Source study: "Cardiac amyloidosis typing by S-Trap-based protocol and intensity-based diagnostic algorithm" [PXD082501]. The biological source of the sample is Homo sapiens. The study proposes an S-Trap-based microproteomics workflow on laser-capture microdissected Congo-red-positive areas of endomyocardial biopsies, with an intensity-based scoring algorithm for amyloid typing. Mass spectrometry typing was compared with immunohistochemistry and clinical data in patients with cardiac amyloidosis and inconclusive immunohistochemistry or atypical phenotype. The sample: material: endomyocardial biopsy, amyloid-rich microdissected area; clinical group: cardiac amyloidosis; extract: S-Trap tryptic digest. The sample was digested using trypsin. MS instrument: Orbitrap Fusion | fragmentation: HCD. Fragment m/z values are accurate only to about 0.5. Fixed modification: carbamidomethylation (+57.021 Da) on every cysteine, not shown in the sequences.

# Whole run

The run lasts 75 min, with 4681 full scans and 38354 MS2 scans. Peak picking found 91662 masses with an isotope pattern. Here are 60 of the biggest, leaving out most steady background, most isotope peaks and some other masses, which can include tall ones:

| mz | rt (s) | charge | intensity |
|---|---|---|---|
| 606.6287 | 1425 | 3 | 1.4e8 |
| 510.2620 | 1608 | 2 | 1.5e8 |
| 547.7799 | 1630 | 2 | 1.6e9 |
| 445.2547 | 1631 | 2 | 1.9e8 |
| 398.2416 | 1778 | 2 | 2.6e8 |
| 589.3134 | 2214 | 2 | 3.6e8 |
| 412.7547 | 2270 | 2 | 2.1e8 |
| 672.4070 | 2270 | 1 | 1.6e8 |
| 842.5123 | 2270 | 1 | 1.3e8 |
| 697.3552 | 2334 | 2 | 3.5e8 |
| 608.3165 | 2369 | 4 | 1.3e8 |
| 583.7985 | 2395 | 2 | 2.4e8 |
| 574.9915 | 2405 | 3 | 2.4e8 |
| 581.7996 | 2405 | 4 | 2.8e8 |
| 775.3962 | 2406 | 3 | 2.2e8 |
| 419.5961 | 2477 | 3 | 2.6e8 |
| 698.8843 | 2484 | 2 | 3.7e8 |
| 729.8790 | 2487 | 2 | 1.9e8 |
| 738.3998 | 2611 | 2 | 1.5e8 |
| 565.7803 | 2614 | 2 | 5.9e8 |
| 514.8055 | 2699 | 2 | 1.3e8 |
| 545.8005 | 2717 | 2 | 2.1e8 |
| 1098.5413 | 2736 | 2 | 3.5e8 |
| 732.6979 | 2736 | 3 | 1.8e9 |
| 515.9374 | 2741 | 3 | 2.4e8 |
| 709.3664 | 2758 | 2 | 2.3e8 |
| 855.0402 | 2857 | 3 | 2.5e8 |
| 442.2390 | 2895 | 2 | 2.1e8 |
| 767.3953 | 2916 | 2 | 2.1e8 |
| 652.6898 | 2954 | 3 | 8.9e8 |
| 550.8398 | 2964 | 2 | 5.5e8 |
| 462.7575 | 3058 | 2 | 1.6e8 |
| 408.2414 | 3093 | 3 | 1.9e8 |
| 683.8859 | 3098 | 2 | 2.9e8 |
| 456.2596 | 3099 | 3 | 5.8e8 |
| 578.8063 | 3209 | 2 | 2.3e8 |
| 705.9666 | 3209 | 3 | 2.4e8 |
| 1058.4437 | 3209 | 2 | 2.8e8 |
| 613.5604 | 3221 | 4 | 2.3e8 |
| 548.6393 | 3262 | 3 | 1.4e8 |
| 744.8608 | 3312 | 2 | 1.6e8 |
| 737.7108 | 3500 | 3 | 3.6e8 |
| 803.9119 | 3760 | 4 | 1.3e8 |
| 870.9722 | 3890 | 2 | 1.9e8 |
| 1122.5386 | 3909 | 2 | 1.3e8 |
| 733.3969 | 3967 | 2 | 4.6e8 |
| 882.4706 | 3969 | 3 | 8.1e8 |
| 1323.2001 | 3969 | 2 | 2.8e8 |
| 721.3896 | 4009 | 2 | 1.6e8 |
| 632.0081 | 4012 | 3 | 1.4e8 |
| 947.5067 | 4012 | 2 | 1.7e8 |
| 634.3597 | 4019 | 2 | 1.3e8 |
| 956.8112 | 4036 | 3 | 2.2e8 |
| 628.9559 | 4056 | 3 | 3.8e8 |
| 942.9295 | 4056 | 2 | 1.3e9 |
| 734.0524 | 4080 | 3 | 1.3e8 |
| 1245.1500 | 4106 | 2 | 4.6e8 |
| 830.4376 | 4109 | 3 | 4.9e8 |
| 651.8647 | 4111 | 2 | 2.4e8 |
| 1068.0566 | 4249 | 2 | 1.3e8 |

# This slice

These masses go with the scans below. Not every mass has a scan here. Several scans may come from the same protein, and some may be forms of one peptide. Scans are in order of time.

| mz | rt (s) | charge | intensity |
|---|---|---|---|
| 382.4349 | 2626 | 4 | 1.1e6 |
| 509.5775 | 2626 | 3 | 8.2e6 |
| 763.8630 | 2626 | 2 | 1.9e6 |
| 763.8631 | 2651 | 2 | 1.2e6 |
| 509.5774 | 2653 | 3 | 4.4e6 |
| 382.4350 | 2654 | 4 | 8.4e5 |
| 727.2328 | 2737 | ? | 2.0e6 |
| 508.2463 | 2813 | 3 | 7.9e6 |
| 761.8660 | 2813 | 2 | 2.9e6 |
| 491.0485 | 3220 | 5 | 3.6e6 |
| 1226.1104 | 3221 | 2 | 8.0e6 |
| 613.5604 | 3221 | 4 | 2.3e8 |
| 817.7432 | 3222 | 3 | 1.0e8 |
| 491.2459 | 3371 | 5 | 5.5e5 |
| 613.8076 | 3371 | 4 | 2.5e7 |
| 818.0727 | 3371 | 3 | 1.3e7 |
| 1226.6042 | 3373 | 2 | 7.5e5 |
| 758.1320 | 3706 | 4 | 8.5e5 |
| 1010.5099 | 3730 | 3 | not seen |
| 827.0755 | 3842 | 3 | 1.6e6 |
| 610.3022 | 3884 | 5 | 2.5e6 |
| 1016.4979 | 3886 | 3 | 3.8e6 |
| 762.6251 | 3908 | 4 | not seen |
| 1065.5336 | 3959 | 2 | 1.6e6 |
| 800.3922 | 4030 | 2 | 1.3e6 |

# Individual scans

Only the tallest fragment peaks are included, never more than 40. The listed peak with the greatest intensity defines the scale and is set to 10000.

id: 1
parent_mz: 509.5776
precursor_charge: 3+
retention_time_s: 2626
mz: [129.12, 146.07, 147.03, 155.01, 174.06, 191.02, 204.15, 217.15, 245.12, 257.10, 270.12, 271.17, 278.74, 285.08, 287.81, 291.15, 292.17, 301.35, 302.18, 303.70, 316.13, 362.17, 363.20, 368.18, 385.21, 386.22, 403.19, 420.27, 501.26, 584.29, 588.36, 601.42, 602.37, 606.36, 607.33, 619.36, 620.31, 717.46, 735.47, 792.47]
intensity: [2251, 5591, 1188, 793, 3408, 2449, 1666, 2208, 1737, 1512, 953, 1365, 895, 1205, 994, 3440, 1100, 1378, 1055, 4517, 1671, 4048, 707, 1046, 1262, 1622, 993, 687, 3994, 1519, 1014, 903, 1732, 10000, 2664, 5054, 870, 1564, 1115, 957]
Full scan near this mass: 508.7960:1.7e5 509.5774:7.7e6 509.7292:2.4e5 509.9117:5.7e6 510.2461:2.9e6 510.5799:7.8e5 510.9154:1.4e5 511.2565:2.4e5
Ranked matches:
#1 KAADDTW(kyn)EPFASGK | 90%
Source protein: Transthyretin (TTR, P02766)
Fragment annotation: {"129.12": "y1-H2O", "146.07": "y3²⁺", "204.15": "y2", "271.17": "b3", "291.15": "y3", "303.70": "y6²⁺", "362.17": "y4", "363.20": "y4 iso1", "368.18": "y7²⁺ or b4-H2O", "386.22": "b4", "501.26": "b5", "584.29": "b6-H2O", "588.36": "y6-H2O", "602.37": "b6", "606.36": "y6", "607.33": "y6 iso1", "735.47": "y7", "792.47": "b7"}

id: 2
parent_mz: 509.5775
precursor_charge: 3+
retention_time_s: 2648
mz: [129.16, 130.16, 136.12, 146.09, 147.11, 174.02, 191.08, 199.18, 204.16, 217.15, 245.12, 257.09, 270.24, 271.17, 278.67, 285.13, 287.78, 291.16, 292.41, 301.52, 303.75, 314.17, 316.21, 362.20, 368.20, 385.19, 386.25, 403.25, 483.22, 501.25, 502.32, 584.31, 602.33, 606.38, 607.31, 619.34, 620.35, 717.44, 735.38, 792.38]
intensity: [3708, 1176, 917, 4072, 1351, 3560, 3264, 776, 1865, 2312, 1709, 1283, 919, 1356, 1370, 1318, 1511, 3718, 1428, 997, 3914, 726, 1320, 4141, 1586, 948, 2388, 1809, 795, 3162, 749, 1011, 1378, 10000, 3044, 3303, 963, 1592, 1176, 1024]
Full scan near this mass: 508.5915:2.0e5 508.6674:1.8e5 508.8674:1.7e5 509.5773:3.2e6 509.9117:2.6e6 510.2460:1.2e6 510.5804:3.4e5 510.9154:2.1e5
Same precursor as scan 1 and at about the same time. Shared peaks include that scan's b7, y2, y3, y3²⁺, y4, y6, y6²⁺ and y7.
Ranked matches:
#1 KAADDTW(kyn)EPFASGK | 90%
Source protein: Transthyretin (TTR, P02766)
Fragment annotation: {"129.16": "y1-H2O", "136.12": "b3²⁺", "146.09": "y3²⁺", "147.11": "y1", "204.16": "y2", "271.17": "b3", "291.16": "y3", "303.75": "y6²⁺", "362.20": "y4", "368.20": "y7²⁺ or b4-H2O", "386.25": "b4", "483.22": "b5-H2O", "501.25": "b5", "502.32": "b5 iso1", "584.31": "b6-H2O", "602.33": "b6", "606.38": "y6", "607.31": "y6 iso1", "735.38": "y7", "792.38": "b7"}

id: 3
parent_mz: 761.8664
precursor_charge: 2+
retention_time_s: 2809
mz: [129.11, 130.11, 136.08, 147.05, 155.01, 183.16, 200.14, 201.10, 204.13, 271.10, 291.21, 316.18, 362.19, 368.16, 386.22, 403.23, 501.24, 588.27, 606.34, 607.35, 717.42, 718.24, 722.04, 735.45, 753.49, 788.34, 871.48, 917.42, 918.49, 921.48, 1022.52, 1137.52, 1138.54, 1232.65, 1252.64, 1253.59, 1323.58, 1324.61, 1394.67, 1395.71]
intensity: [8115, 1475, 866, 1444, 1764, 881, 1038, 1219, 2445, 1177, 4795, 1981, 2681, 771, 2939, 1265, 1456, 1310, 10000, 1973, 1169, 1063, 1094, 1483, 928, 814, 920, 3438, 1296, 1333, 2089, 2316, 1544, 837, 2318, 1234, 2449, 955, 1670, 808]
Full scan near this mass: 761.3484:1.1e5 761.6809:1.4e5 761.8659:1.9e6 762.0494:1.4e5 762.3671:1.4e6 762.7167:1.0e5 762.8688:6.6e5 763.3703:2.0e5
Compared with scan 2, the neutral mass is about 3.99 Da lighter. The peaks in common include scan 2's b4, b5, y1, y2, y3, y4, y6 and y7. Moved by the same mass: that scan's b7 to 788.34.
Ranked matches:
#1 KAADDTWEPFASGK | 99%
Source protein: Transthyretin (TTR, P02766)
Fragment annotation: {"129.11": "y1-H2O", "147.05": "y1", "183.16": "b2-NH3", "200.14": "b2", "204.13": "y2", "271.10": "b3", "291.21": "y3", "362.19": "y4", "368.16": "b4-H2O", "386.22": "b4", "501.24": "b5", "588.27": "y6-H2O", "606.34": "y6", "607.35": "y6 iso1", "717.42": "y7-H2O", "735.45": "y7", "788.34": "b7", "917.42": "b8", "918.49": "b8 iso1", "921.48": "y8", "1022.52": "y9", "1137.52": "y10", "1138.54": "y10 iso1", "1232.65": "b11", "1252.64": "y11", "1253.59": "y11 iso1", "1323.58": "y12", "1324.61": "y12 iso1", "1394.67": "y13", "1395.71": "y13 iso1"}

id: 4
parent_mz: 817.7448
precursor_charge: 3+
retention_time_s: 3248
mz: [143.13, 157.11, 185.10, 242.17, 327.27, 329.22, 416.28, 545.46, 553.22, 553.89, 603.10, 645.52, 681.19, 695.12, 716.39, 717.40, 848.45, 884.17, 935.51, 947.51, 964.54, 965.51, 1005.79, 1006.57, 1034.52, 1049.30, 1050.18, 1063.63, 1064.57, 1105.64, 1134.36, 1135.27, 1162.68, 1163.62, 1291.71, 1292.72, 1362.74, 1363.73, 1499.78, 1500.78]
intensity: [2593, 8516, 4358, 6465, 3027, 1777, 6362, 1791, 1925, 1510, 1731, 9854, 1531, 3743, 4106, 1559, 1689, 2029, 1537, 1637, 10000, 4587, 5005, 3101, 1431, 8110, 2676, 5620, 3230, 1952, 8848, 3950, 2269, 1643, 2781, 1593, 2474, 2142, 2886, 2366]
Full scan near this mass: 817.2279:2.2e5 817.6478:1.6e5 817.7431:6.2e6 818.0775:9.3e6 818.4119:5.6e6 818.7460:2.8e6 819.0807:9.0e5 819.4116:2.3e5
Ranked matches:
#1 ALGISPFHEHAEVVFTANDSGPR | 99%
Source protein: Transthyretin (TTR, P02766)
Fragment annotation: {"157.11": "a2 or y1-H2O", "185.10": "b2", "242.17": "b3", "327.27": "a4", "329.22": "y3", "416.28": "y4", "545.46": "b10²⁺", "603.10": "b17³⁺", "645.52": "b12²⁺", "695.12": "b13²⁺", "716.39": "y7", "717.40": "y7 iso1", "935.51": "b9-NH3", "947.51": "y9-NH3", "964.54": "y9", "965.51": "y9 iso1", "1005.79": "y18²⁺", "1049.30": "y19²⁺", "1063.63": "y10", "1064.57": "y10 iso1", "1105.64": "y20²⁺", "1134.36": "y21²⁺", "1162.68": "y11", "1163.62": "y11 iso1", "1291.71": "y12", "1292.72": "y12 iso1", "1362.74": "y13", "1363.73": "y13 iso1", "1499.78": "y14", "1500.78": "y14 iso1"}

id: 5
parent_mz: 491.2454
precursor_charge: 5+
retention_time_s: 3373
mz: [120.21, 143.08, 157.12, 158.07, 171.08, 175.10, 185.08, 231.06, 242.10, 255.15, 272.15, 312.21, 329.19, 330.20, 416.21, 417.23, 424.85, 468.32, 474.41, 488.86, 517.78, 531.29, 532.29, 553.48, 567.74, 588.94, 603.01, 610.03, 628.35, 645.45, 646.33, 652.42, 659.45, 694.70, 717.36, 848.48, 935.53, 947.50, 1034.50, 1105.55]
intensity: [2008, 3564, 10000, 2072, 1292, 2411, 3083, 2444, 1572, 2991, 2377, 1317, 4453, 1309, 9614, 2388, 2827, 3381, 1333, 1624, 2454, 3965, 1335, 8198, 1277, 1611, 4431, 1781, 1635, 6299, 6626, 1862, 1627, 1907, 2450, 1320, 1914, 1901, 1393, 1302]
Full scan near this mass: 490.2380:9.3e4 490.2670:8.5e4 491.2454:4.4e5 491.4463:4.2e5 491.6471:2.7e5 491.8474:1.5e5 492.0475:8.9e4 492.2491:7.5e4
Against scan 4, this peptide measures about 0.98 Da heavier. Shared peaks include that scan's b2, b3, b12²⁺, b17³⁺, y3 and y4.
Ranked matches:
#1 ALGISPFHEHAEVVFTAN(deam)DSGPR | 98%
Source protein: Transthyretin (TTR, P02766)
Fragment annotation: {"120.21": "imm. F", "157.12": "a2 or y1-H2O", "175.10": "y1", "185.08": "b2", "242.10": "b3", "255.15": "y2-NH3", "272.15": "y2", "312.21": "y3-NH3", "329.19": "y3", "416.21": "y4", "417.23": "y4 iso1", "531.29": "y5", "532.29": "y5 iso1", "603.01": "b17³⁺", "628.35": "y6-H2O", "645.45": "b12²⁺", "646.33": "y6", "717.36": "y7", "947.50": "y9-H2O"}

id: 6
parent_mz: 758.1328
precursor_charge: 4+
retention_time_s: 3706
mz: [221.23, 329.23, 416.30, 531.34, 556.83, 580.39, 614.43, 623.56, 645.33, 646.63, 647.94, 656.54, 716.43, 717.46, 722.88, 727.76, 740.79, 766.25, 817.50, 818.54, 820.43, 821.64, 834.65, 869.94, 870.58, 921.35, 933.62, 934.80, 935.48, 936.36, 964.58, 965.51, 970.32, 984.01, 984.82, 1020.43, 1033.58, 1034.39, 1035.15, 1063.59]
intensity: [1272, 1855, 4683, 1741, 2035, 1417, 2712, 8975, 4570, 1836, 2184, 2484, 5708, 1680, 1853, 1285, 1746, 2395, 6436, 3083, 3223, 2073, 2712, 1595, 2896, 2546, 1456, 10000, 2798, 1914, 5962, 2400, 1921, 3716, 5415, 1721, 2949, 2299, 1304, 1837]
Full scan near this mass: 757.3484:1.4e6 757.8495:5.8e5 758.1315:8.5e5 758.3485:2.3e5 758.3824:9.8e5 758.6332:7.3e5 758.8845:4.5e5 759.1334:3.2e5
Against scan 4, this peptide measures about 578.29 Da heavier. Shared peaks include that scan's y3, y4, y7, y9 and y10. Moved by the same mass, divided by the ion's charge: scan 4's b3 to 820.43 (b7 here), b10²⁺ to 834.65 (b14²⁺ here), b12²⁺ to 934.80 (b16²⁺ here), b13²⁺ to 984.01 (b17²⁺ here).
Ranked matches:
#1 SYWK(me)ALGISPFHEHAEVVFTANDSGPR | 80%
Source protein: Transthyretin (TTR, P02766), if the peptide is right
Fragment annotation: {"329.23": "y3", "416.30": "y4", "531.34": "y5", "556.83": "b14³⁺", "580.39": "b15³⁺", "623.56": "b16³⁺", "645.33": "y6", "646.63": "y12²⁺", "656.54": "b17³⁺", "716.43": "y7", "717.46": "y7 iso1", "766.25": "b13²⁺", "817.50": "y8", "818.54": "y8 iso1", "820.43": "b7", "834.65": "b14²⁺", "869.94": "b15²⁺", "933.62": "b8", "934.80": "b16²⁺", "964.58": "y9", "965.51": "y9 iso1", "984.01": "b17²⁺", "1033.58": "b18²⁺", "1063.59": "y10"}

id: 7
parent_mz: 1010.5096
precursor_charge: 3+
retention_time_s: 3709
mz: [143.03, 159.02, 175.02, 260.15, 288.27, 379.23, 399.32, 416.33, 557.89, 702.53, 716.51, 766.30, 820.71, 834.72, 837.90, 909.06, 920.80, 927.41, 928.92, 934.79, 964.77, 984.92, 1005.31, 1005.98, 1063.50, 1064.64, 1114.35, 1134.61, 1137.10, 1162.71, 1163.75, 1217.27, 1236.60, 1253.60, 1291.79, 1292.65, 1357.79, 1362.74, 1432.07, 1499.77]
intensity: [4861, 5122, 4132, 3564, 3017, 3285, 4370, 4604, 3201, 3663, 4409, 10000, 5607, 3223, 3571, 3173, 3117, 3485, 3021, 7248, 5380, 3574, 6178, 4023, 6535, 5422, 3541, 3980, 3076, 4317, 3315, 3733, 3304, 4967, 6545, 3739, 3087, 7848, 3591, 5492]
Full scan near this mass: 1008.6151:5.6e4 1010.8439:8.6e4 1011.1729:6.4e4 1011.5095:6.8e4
Ranked matches:
#1 SYWK(me)ALGISPFHEHAEVVFTANDSGPR | 35%
Source protein: Transthyretin (TTR, P02766), if the peptide is right
Fragment annotation: {"159.02": "imm. W", "175.02": "y1", "416.33": "y4", "716.51": "y7", "766.30": "b13²⁺", "820.71": "b7", "834.72": "b14²⁺", "927.41": "y25³⁺", "934.79": "b16²⁺", "964.77": "y9", "1063.50": "y10", "1064.64": "y10 iso1", "1162.71": "y11", "1163.75": "y11 iso1", "1291.79": "y12", "1292.65": "y12 iso1", "1362.74": "y13", "1499.77": "y14"}

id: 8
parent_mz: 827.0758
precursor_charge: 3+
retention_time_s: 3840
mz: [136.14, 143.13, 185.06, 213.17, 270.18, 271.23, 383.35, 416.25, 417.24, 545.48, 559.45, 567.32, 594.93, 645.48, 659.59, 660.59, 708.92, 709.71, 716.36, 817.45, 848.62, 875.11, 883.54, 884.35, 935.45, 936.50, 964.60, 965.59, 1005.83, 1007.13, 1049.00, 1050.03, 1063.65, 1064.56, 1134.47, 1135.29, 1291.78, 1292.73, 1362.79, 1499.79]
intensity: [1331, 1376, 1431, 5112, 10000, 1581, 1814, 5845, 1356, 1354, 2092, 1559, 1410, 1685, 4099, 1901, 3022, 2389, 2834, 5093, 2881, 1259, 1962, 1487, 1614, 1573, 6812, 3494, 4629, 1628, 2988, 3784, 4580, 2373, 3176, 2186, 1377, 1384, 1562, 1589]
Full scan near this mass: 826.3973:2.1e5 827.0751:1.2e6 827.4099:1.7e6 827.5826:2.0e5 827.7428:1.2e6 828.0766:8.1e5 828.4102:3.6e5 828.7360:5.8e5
Compared with scan 4, the neutral mass is about 27.99 Da heavier. Recurring here: that scan's y9, y10, y12, y13, y14, y18²⁺, y19²⁺ and y21²⁺. Shifted by that mass, divided by the ion's charge: that scan's b2 to 213.17, b3 to 270.18, b10²⁺ to 559.45, b12²⁺ to 659.59, b13²⁺ to 708.92.
Ranked matches:
#1 (fo)-ALGISPFHEHAEVVFTANDSGPR | 80%
Source protein: Transthyretin (TTR, P02766), if the peptide is right
Fragment annotation: {"213.17": "b2", "270.18": "b3", "383.35": "b4", "416.25": "y4", "417.24": "y4 iso1", "559.45": "b10²⁺", "567.32": "b6", "594.93": "b11²⁺", "645.48": "y6", "659.59": "b12²⁺", "708.92": "b13²⁺", "716.36": "y7", "817.45": "y8", "883.54": "y16²⁺", "964.60": "y9", "965.59": "y9 iso1", "1005.83": "y18²⁺", "1049.00": "y19²⁺", "1063.65": "y10", "1064.56": "y10 iso1", "1134.47": "y21²⁺", "1291.78": "y12", "1292.73": "y12 iso1", "1362.79": "y13", "1499.79": "y14"}

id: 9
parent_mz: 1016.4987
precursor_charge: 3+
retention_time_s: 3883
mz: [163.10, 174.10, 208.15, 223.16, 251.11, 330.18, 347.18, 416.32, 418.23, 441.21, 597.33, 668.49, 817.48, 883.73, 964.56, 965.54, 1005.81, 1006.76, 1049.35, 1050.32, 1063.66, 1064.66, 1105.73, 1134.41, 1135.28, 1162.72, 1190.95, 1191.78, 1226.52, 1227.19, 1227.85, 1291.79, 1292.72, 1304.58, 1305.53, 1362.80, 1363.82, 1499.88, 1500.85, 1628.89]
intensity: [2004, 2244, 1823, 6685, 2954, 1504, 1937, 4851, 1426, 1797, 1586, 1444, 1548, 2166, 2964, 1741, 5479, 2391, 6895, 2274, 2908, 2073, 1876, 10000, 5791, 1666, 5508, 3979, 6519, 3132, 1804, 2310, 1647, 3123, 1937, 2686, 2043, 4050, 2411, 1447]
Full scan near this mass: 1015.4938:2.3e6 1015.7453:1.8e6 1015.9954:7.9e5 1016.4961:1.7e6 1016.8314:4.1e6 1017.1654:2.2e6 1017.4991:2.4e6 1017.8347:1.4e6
Compared with scan 4, this peptide measures about 596.26 Da heavier. Recurring here: scan 4's y11, y12, y13, y14, y18²⁺, y19²⁺, y20²⁺ and y21²⁺.
Ranked matches:
#1 SYW(diox)KALGISPFHEHAEVVFTANDSGPR | 80%
Source protein: Transthyretin (TTR, P02766), if the peptide is right
Fragment annotation: {"223.16": "a2", "251.11": "b2", "416.32": "y4", "441.21": "a3", "597.33": "b4", "668.49": "b5", "817.48": "y8", "883.73": "y16²⁺", "964.56": "y9", "965.54": "y9 iso1", "1005.81": "y18²⁺", "1049.35": "y19²⁺", "1063.66": "y10", "1064.66": "y10 iso1", "1105.73": "y20²⁺", "1134.41": "y21²⁺", "1162.72": "y11", "1190.95": "y22²⁺", "1226.52": "y23²⁺", "1291.79": "y12", "1292.72": "y12 iso1", "1362.80": "y13", "1363.82": "y13 iso1", "1499.88": "y14", "1500.85": "y14 iso1", "1628.89": "y15"}

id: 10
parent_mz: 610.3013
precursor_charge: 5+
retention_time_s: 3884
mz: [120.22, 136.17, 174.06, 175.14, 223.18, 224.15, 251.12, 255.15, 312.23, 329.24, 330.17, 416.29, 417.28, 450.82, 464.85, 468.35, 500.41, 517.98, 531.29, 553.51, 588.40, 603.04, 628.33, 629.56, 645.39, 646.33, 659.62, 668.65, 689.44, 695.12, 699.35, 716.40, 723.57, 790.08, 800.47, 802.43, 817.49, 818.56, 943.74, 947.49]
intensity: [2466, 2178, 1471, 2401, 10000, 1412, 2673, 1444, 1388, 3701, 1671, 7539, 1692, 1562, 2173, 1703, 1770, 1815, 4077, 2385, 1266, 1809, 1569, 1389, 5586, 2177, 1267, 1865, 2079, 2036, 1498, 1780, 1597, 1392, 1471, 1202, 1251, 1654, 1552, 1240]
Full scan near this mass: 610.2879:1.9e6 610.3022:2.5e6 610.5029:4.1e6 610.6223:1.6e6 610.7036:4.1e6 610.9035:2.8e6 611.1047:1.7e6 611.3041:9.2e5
Compared with scan 4, this peptide measures about 596.26 Da heavier. Recurring here: scan 4's y3, y4 and y7. Shifted by that mass, divided by the ion's charge: scan 4's b12²⁺ to 943.74 (b16²⁺ here).
Ranked matches:
#1 SYW(diox)KALGISPFHEHAEVVFTANDSGPR | 75%
Source protein: Transthyretin (TTR, P02766), if the peptide is right
Fragment annotation: {"120.22": "imm. F", "136.17": "imm. Y", "175.14": "y1", "223.18": "a2", "251.12": "b2", "255.15": "y2-NH3", "312.23": "y3-NH3", "329.24": "y3", "416.29": "y4", "417.28": "y4 iso1", "531.29": "y5", "628.33": "y6-NH3", "645.39": "y6", "646.33": "y6 iso1", "699.35": "y7-NH3", "716.40": "y7", "817.49": "y8", "943.74": "b16²⁺", "947.49": "y9-NH3"}

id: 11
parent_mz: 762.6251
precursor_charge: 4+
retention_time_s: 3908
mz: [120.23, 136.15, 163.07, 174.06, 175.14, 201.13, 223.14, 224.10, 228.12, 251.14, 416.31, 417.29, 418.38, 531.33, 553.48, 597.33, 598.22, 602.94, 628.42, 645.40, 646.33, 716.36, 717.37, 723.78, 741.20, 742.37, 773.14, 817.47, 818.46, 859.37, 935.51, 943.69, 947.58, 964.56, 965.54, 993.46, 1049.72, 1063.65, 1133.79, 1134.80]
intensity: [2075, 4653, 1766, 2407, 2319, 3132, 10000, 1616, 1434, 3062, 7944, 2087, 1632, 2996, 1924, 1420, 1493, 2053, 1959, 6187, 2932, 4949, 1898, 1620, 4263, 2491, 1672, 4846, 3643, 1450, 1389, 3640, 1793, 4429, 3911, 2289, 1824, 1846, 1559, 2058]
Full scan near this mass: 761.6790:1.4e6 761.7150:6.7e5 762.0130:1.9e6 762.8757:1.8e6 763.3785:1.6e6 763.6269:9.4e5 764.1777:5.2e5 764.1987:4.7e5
Relative to scan 4, the neutral mass is about 596.26 Da heavier. Shared peaks include that scan's y4, y7, y9 and y10. Shifted by that mass, divided by the ion's charge: scan 4's b12²⁺ to 943.69 (b16²⁺ here), b13²⁺ to 993.46 (b17²⁺ here).
Ranked matches:
#1 SYW(diox)KALGISPFHEHAEVVFTANDSGPR | 80%
Source protein: Transthyretin (TTR, P02766), if the peptide is right
Fragment annotation: {"120.23": "imm. F", "136.15": "imm. Y", "223.14": "a2", "251.14": "b2", "416.31": "y4", "417.29": "y4 iso1", "531.33": "y5", "597.33": "b4", "628.42": "y6-NH3", "645.40": "y6", "646.33": "y6 iso1", "716.36": "y7", "717.37": "y7 iso1", "817.47": "y8", "943.69": "b16²⁺", "947.58": "y9-NH3", "964.56": "y9", "993.46": "b17²⁺", "1063.65": "y10"}

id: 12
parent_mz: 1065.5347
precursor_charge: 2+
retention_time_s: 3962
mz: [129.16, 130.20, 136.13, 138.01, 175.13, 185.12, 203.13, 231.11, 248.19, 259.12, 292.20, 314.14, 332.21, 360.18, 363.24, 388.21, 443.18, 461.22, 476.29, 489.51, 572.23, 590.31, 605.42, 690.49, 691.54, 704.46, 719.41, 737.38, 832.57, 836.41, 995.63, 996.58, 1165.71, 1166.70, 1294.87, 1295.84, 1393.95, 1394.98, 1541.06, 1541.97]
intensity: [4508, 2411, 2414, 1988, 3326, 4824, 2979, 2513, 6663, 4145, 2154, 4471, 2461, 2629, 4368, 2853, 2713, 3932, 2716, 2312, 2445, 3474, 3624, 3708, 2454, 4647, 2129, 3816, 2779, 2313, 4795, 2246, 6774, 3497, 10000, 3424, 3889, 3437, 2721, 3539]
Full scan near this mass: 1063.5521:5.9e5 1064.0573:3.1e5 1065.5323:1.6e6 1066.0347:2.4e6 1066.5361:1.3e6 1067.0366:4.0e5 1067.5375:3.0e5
Ranked matches:
#1 TTEEEFVEGIYKVEIDTK | 99%
Source protein: Transthyretin (TTR, P02766)
Fragment annotation: {"129.16": "y1-H2O", "136.13": "imm. Y", "175.13": "a2", "185.12": "b2-H2O", "203.13": "b2", "248.19": "y2", "314.14": "b3-H2O", "332.21": "b3", "363.24": "y3", "443.18": "b4-H2O", "461.22": "b4", "476.29": "y4", "572.23": "b5-H2O", "590.31": "b5", "605.42": "y5", "704.46": "y6", "719.41": "b6-H2O", "737.38": "b6", "832.57": "y7", "836.41": "b7", "995.63": "y8", "996.58": "y8 iso1", "1165.71": "y10", "1166.70": "y10 iso1", "1294.87": "y11", "1295.84": "y11 iso1", "1393.95": "y12", "1394.98": "y12 iso1", "1541.06": "y13"}

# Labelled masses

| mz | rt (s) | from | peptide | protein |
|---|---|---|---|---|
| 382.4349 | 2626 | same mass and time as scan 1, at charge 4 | KAADDTW(kyn)EPFASGK | TTR |
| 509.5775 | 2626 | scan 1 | KAADDTW(kyn)EPFASGK | TTR |
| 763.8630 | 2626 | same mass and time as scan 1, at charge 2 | KAADDTW(kyn)EPFASGK | TTR |
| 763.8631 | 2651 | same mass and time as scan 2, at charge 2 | KAADDTW(kyn)EPFASGK | TTR |
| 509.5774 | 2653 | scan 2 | KAADDTW(kyn)EPFASGK | TTR |
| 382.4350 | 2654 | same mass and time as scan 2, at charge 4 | KAADDTW(kyn)EPFASGK | TTR |
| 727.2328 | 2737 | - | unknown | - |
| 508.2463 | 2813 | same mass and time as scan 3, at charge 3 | KAADDTWEPFASGK | TTR |
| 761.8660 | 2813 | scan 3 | KAADDTWEPFASGK | TTR |
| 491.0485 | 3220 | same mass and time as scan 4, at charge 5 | ALGISPFHEHAEVVFTANDSGPR | TTR |
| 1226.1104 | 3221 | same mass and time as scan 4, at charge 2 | ALGISPFHEHAEVVFTANDSGPR | TTR |
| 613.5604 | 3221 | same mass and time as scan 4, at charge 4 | ALGISPFHEHAEVVFTANDSGPR | TTR |
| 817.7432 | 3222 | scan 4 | ALGISPFHEHAEVVFTANDSGPR | TTR |
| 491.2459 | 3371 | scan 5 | ALGISPFHEHAEVVFTAN(deam)DSGPR | TTR |
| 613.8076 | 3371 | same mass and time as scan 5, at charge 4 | ALGISPFHEHAEVVFTAN(deam)DSGPR | TTR |
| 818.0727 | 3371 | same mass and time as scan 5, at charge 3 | ALGISPFHEHAEVVFTAN(deam)DSGPR | TTR |
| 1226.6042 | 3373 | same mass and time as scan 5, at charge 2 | ALGISPFHEHAEVVFTAN(deam)DSGPR | TTR |
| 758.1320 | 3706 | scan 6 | SYWK(me)ALGISPFHEHAEVVFTANDSGPR (uncertain) | TTR, if the peptide is right |
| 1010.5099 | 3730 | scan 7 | SYWK(me)ALGISPFHEHAEVVFTANDSGPR (only a guess) | TTR, if the peptide is right |
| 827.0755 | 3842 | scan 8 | (fo)-ALGISPFHEHAEVVFTANDSGPR (uncertain) | TTR, if the peptide is right |
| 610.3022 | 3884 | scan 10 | SYW(diox)KALGISPFHEHAEVVFTANDSGPR (uncertain) | TTR, if the peptide is right |
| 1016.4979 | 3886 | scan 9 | SYW(diox)KALGISPFHEHAEVVFTANDSGPR (uncertain) | TTR, if the peptide is right |
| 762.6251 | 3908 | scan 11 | SYW(diox)KALGISPFHEHAEVVFTANDSGPR (uncertain) | TTR, if the peptide is right |
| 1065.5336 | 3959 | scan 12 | TTEEEFVEGIYKVEIDTK | TTR |
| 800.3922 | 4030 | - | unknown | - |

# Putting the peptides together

- Scans 1, 2, 3, 4, 5 and 12: 3 peptides of Transthyretin (TTR, P02766). These scans cover residues 55-68, 79-96 and 101-123 of its 147 residues. Scans 6, 7, 8, 9, 10 and 11 may belong here too.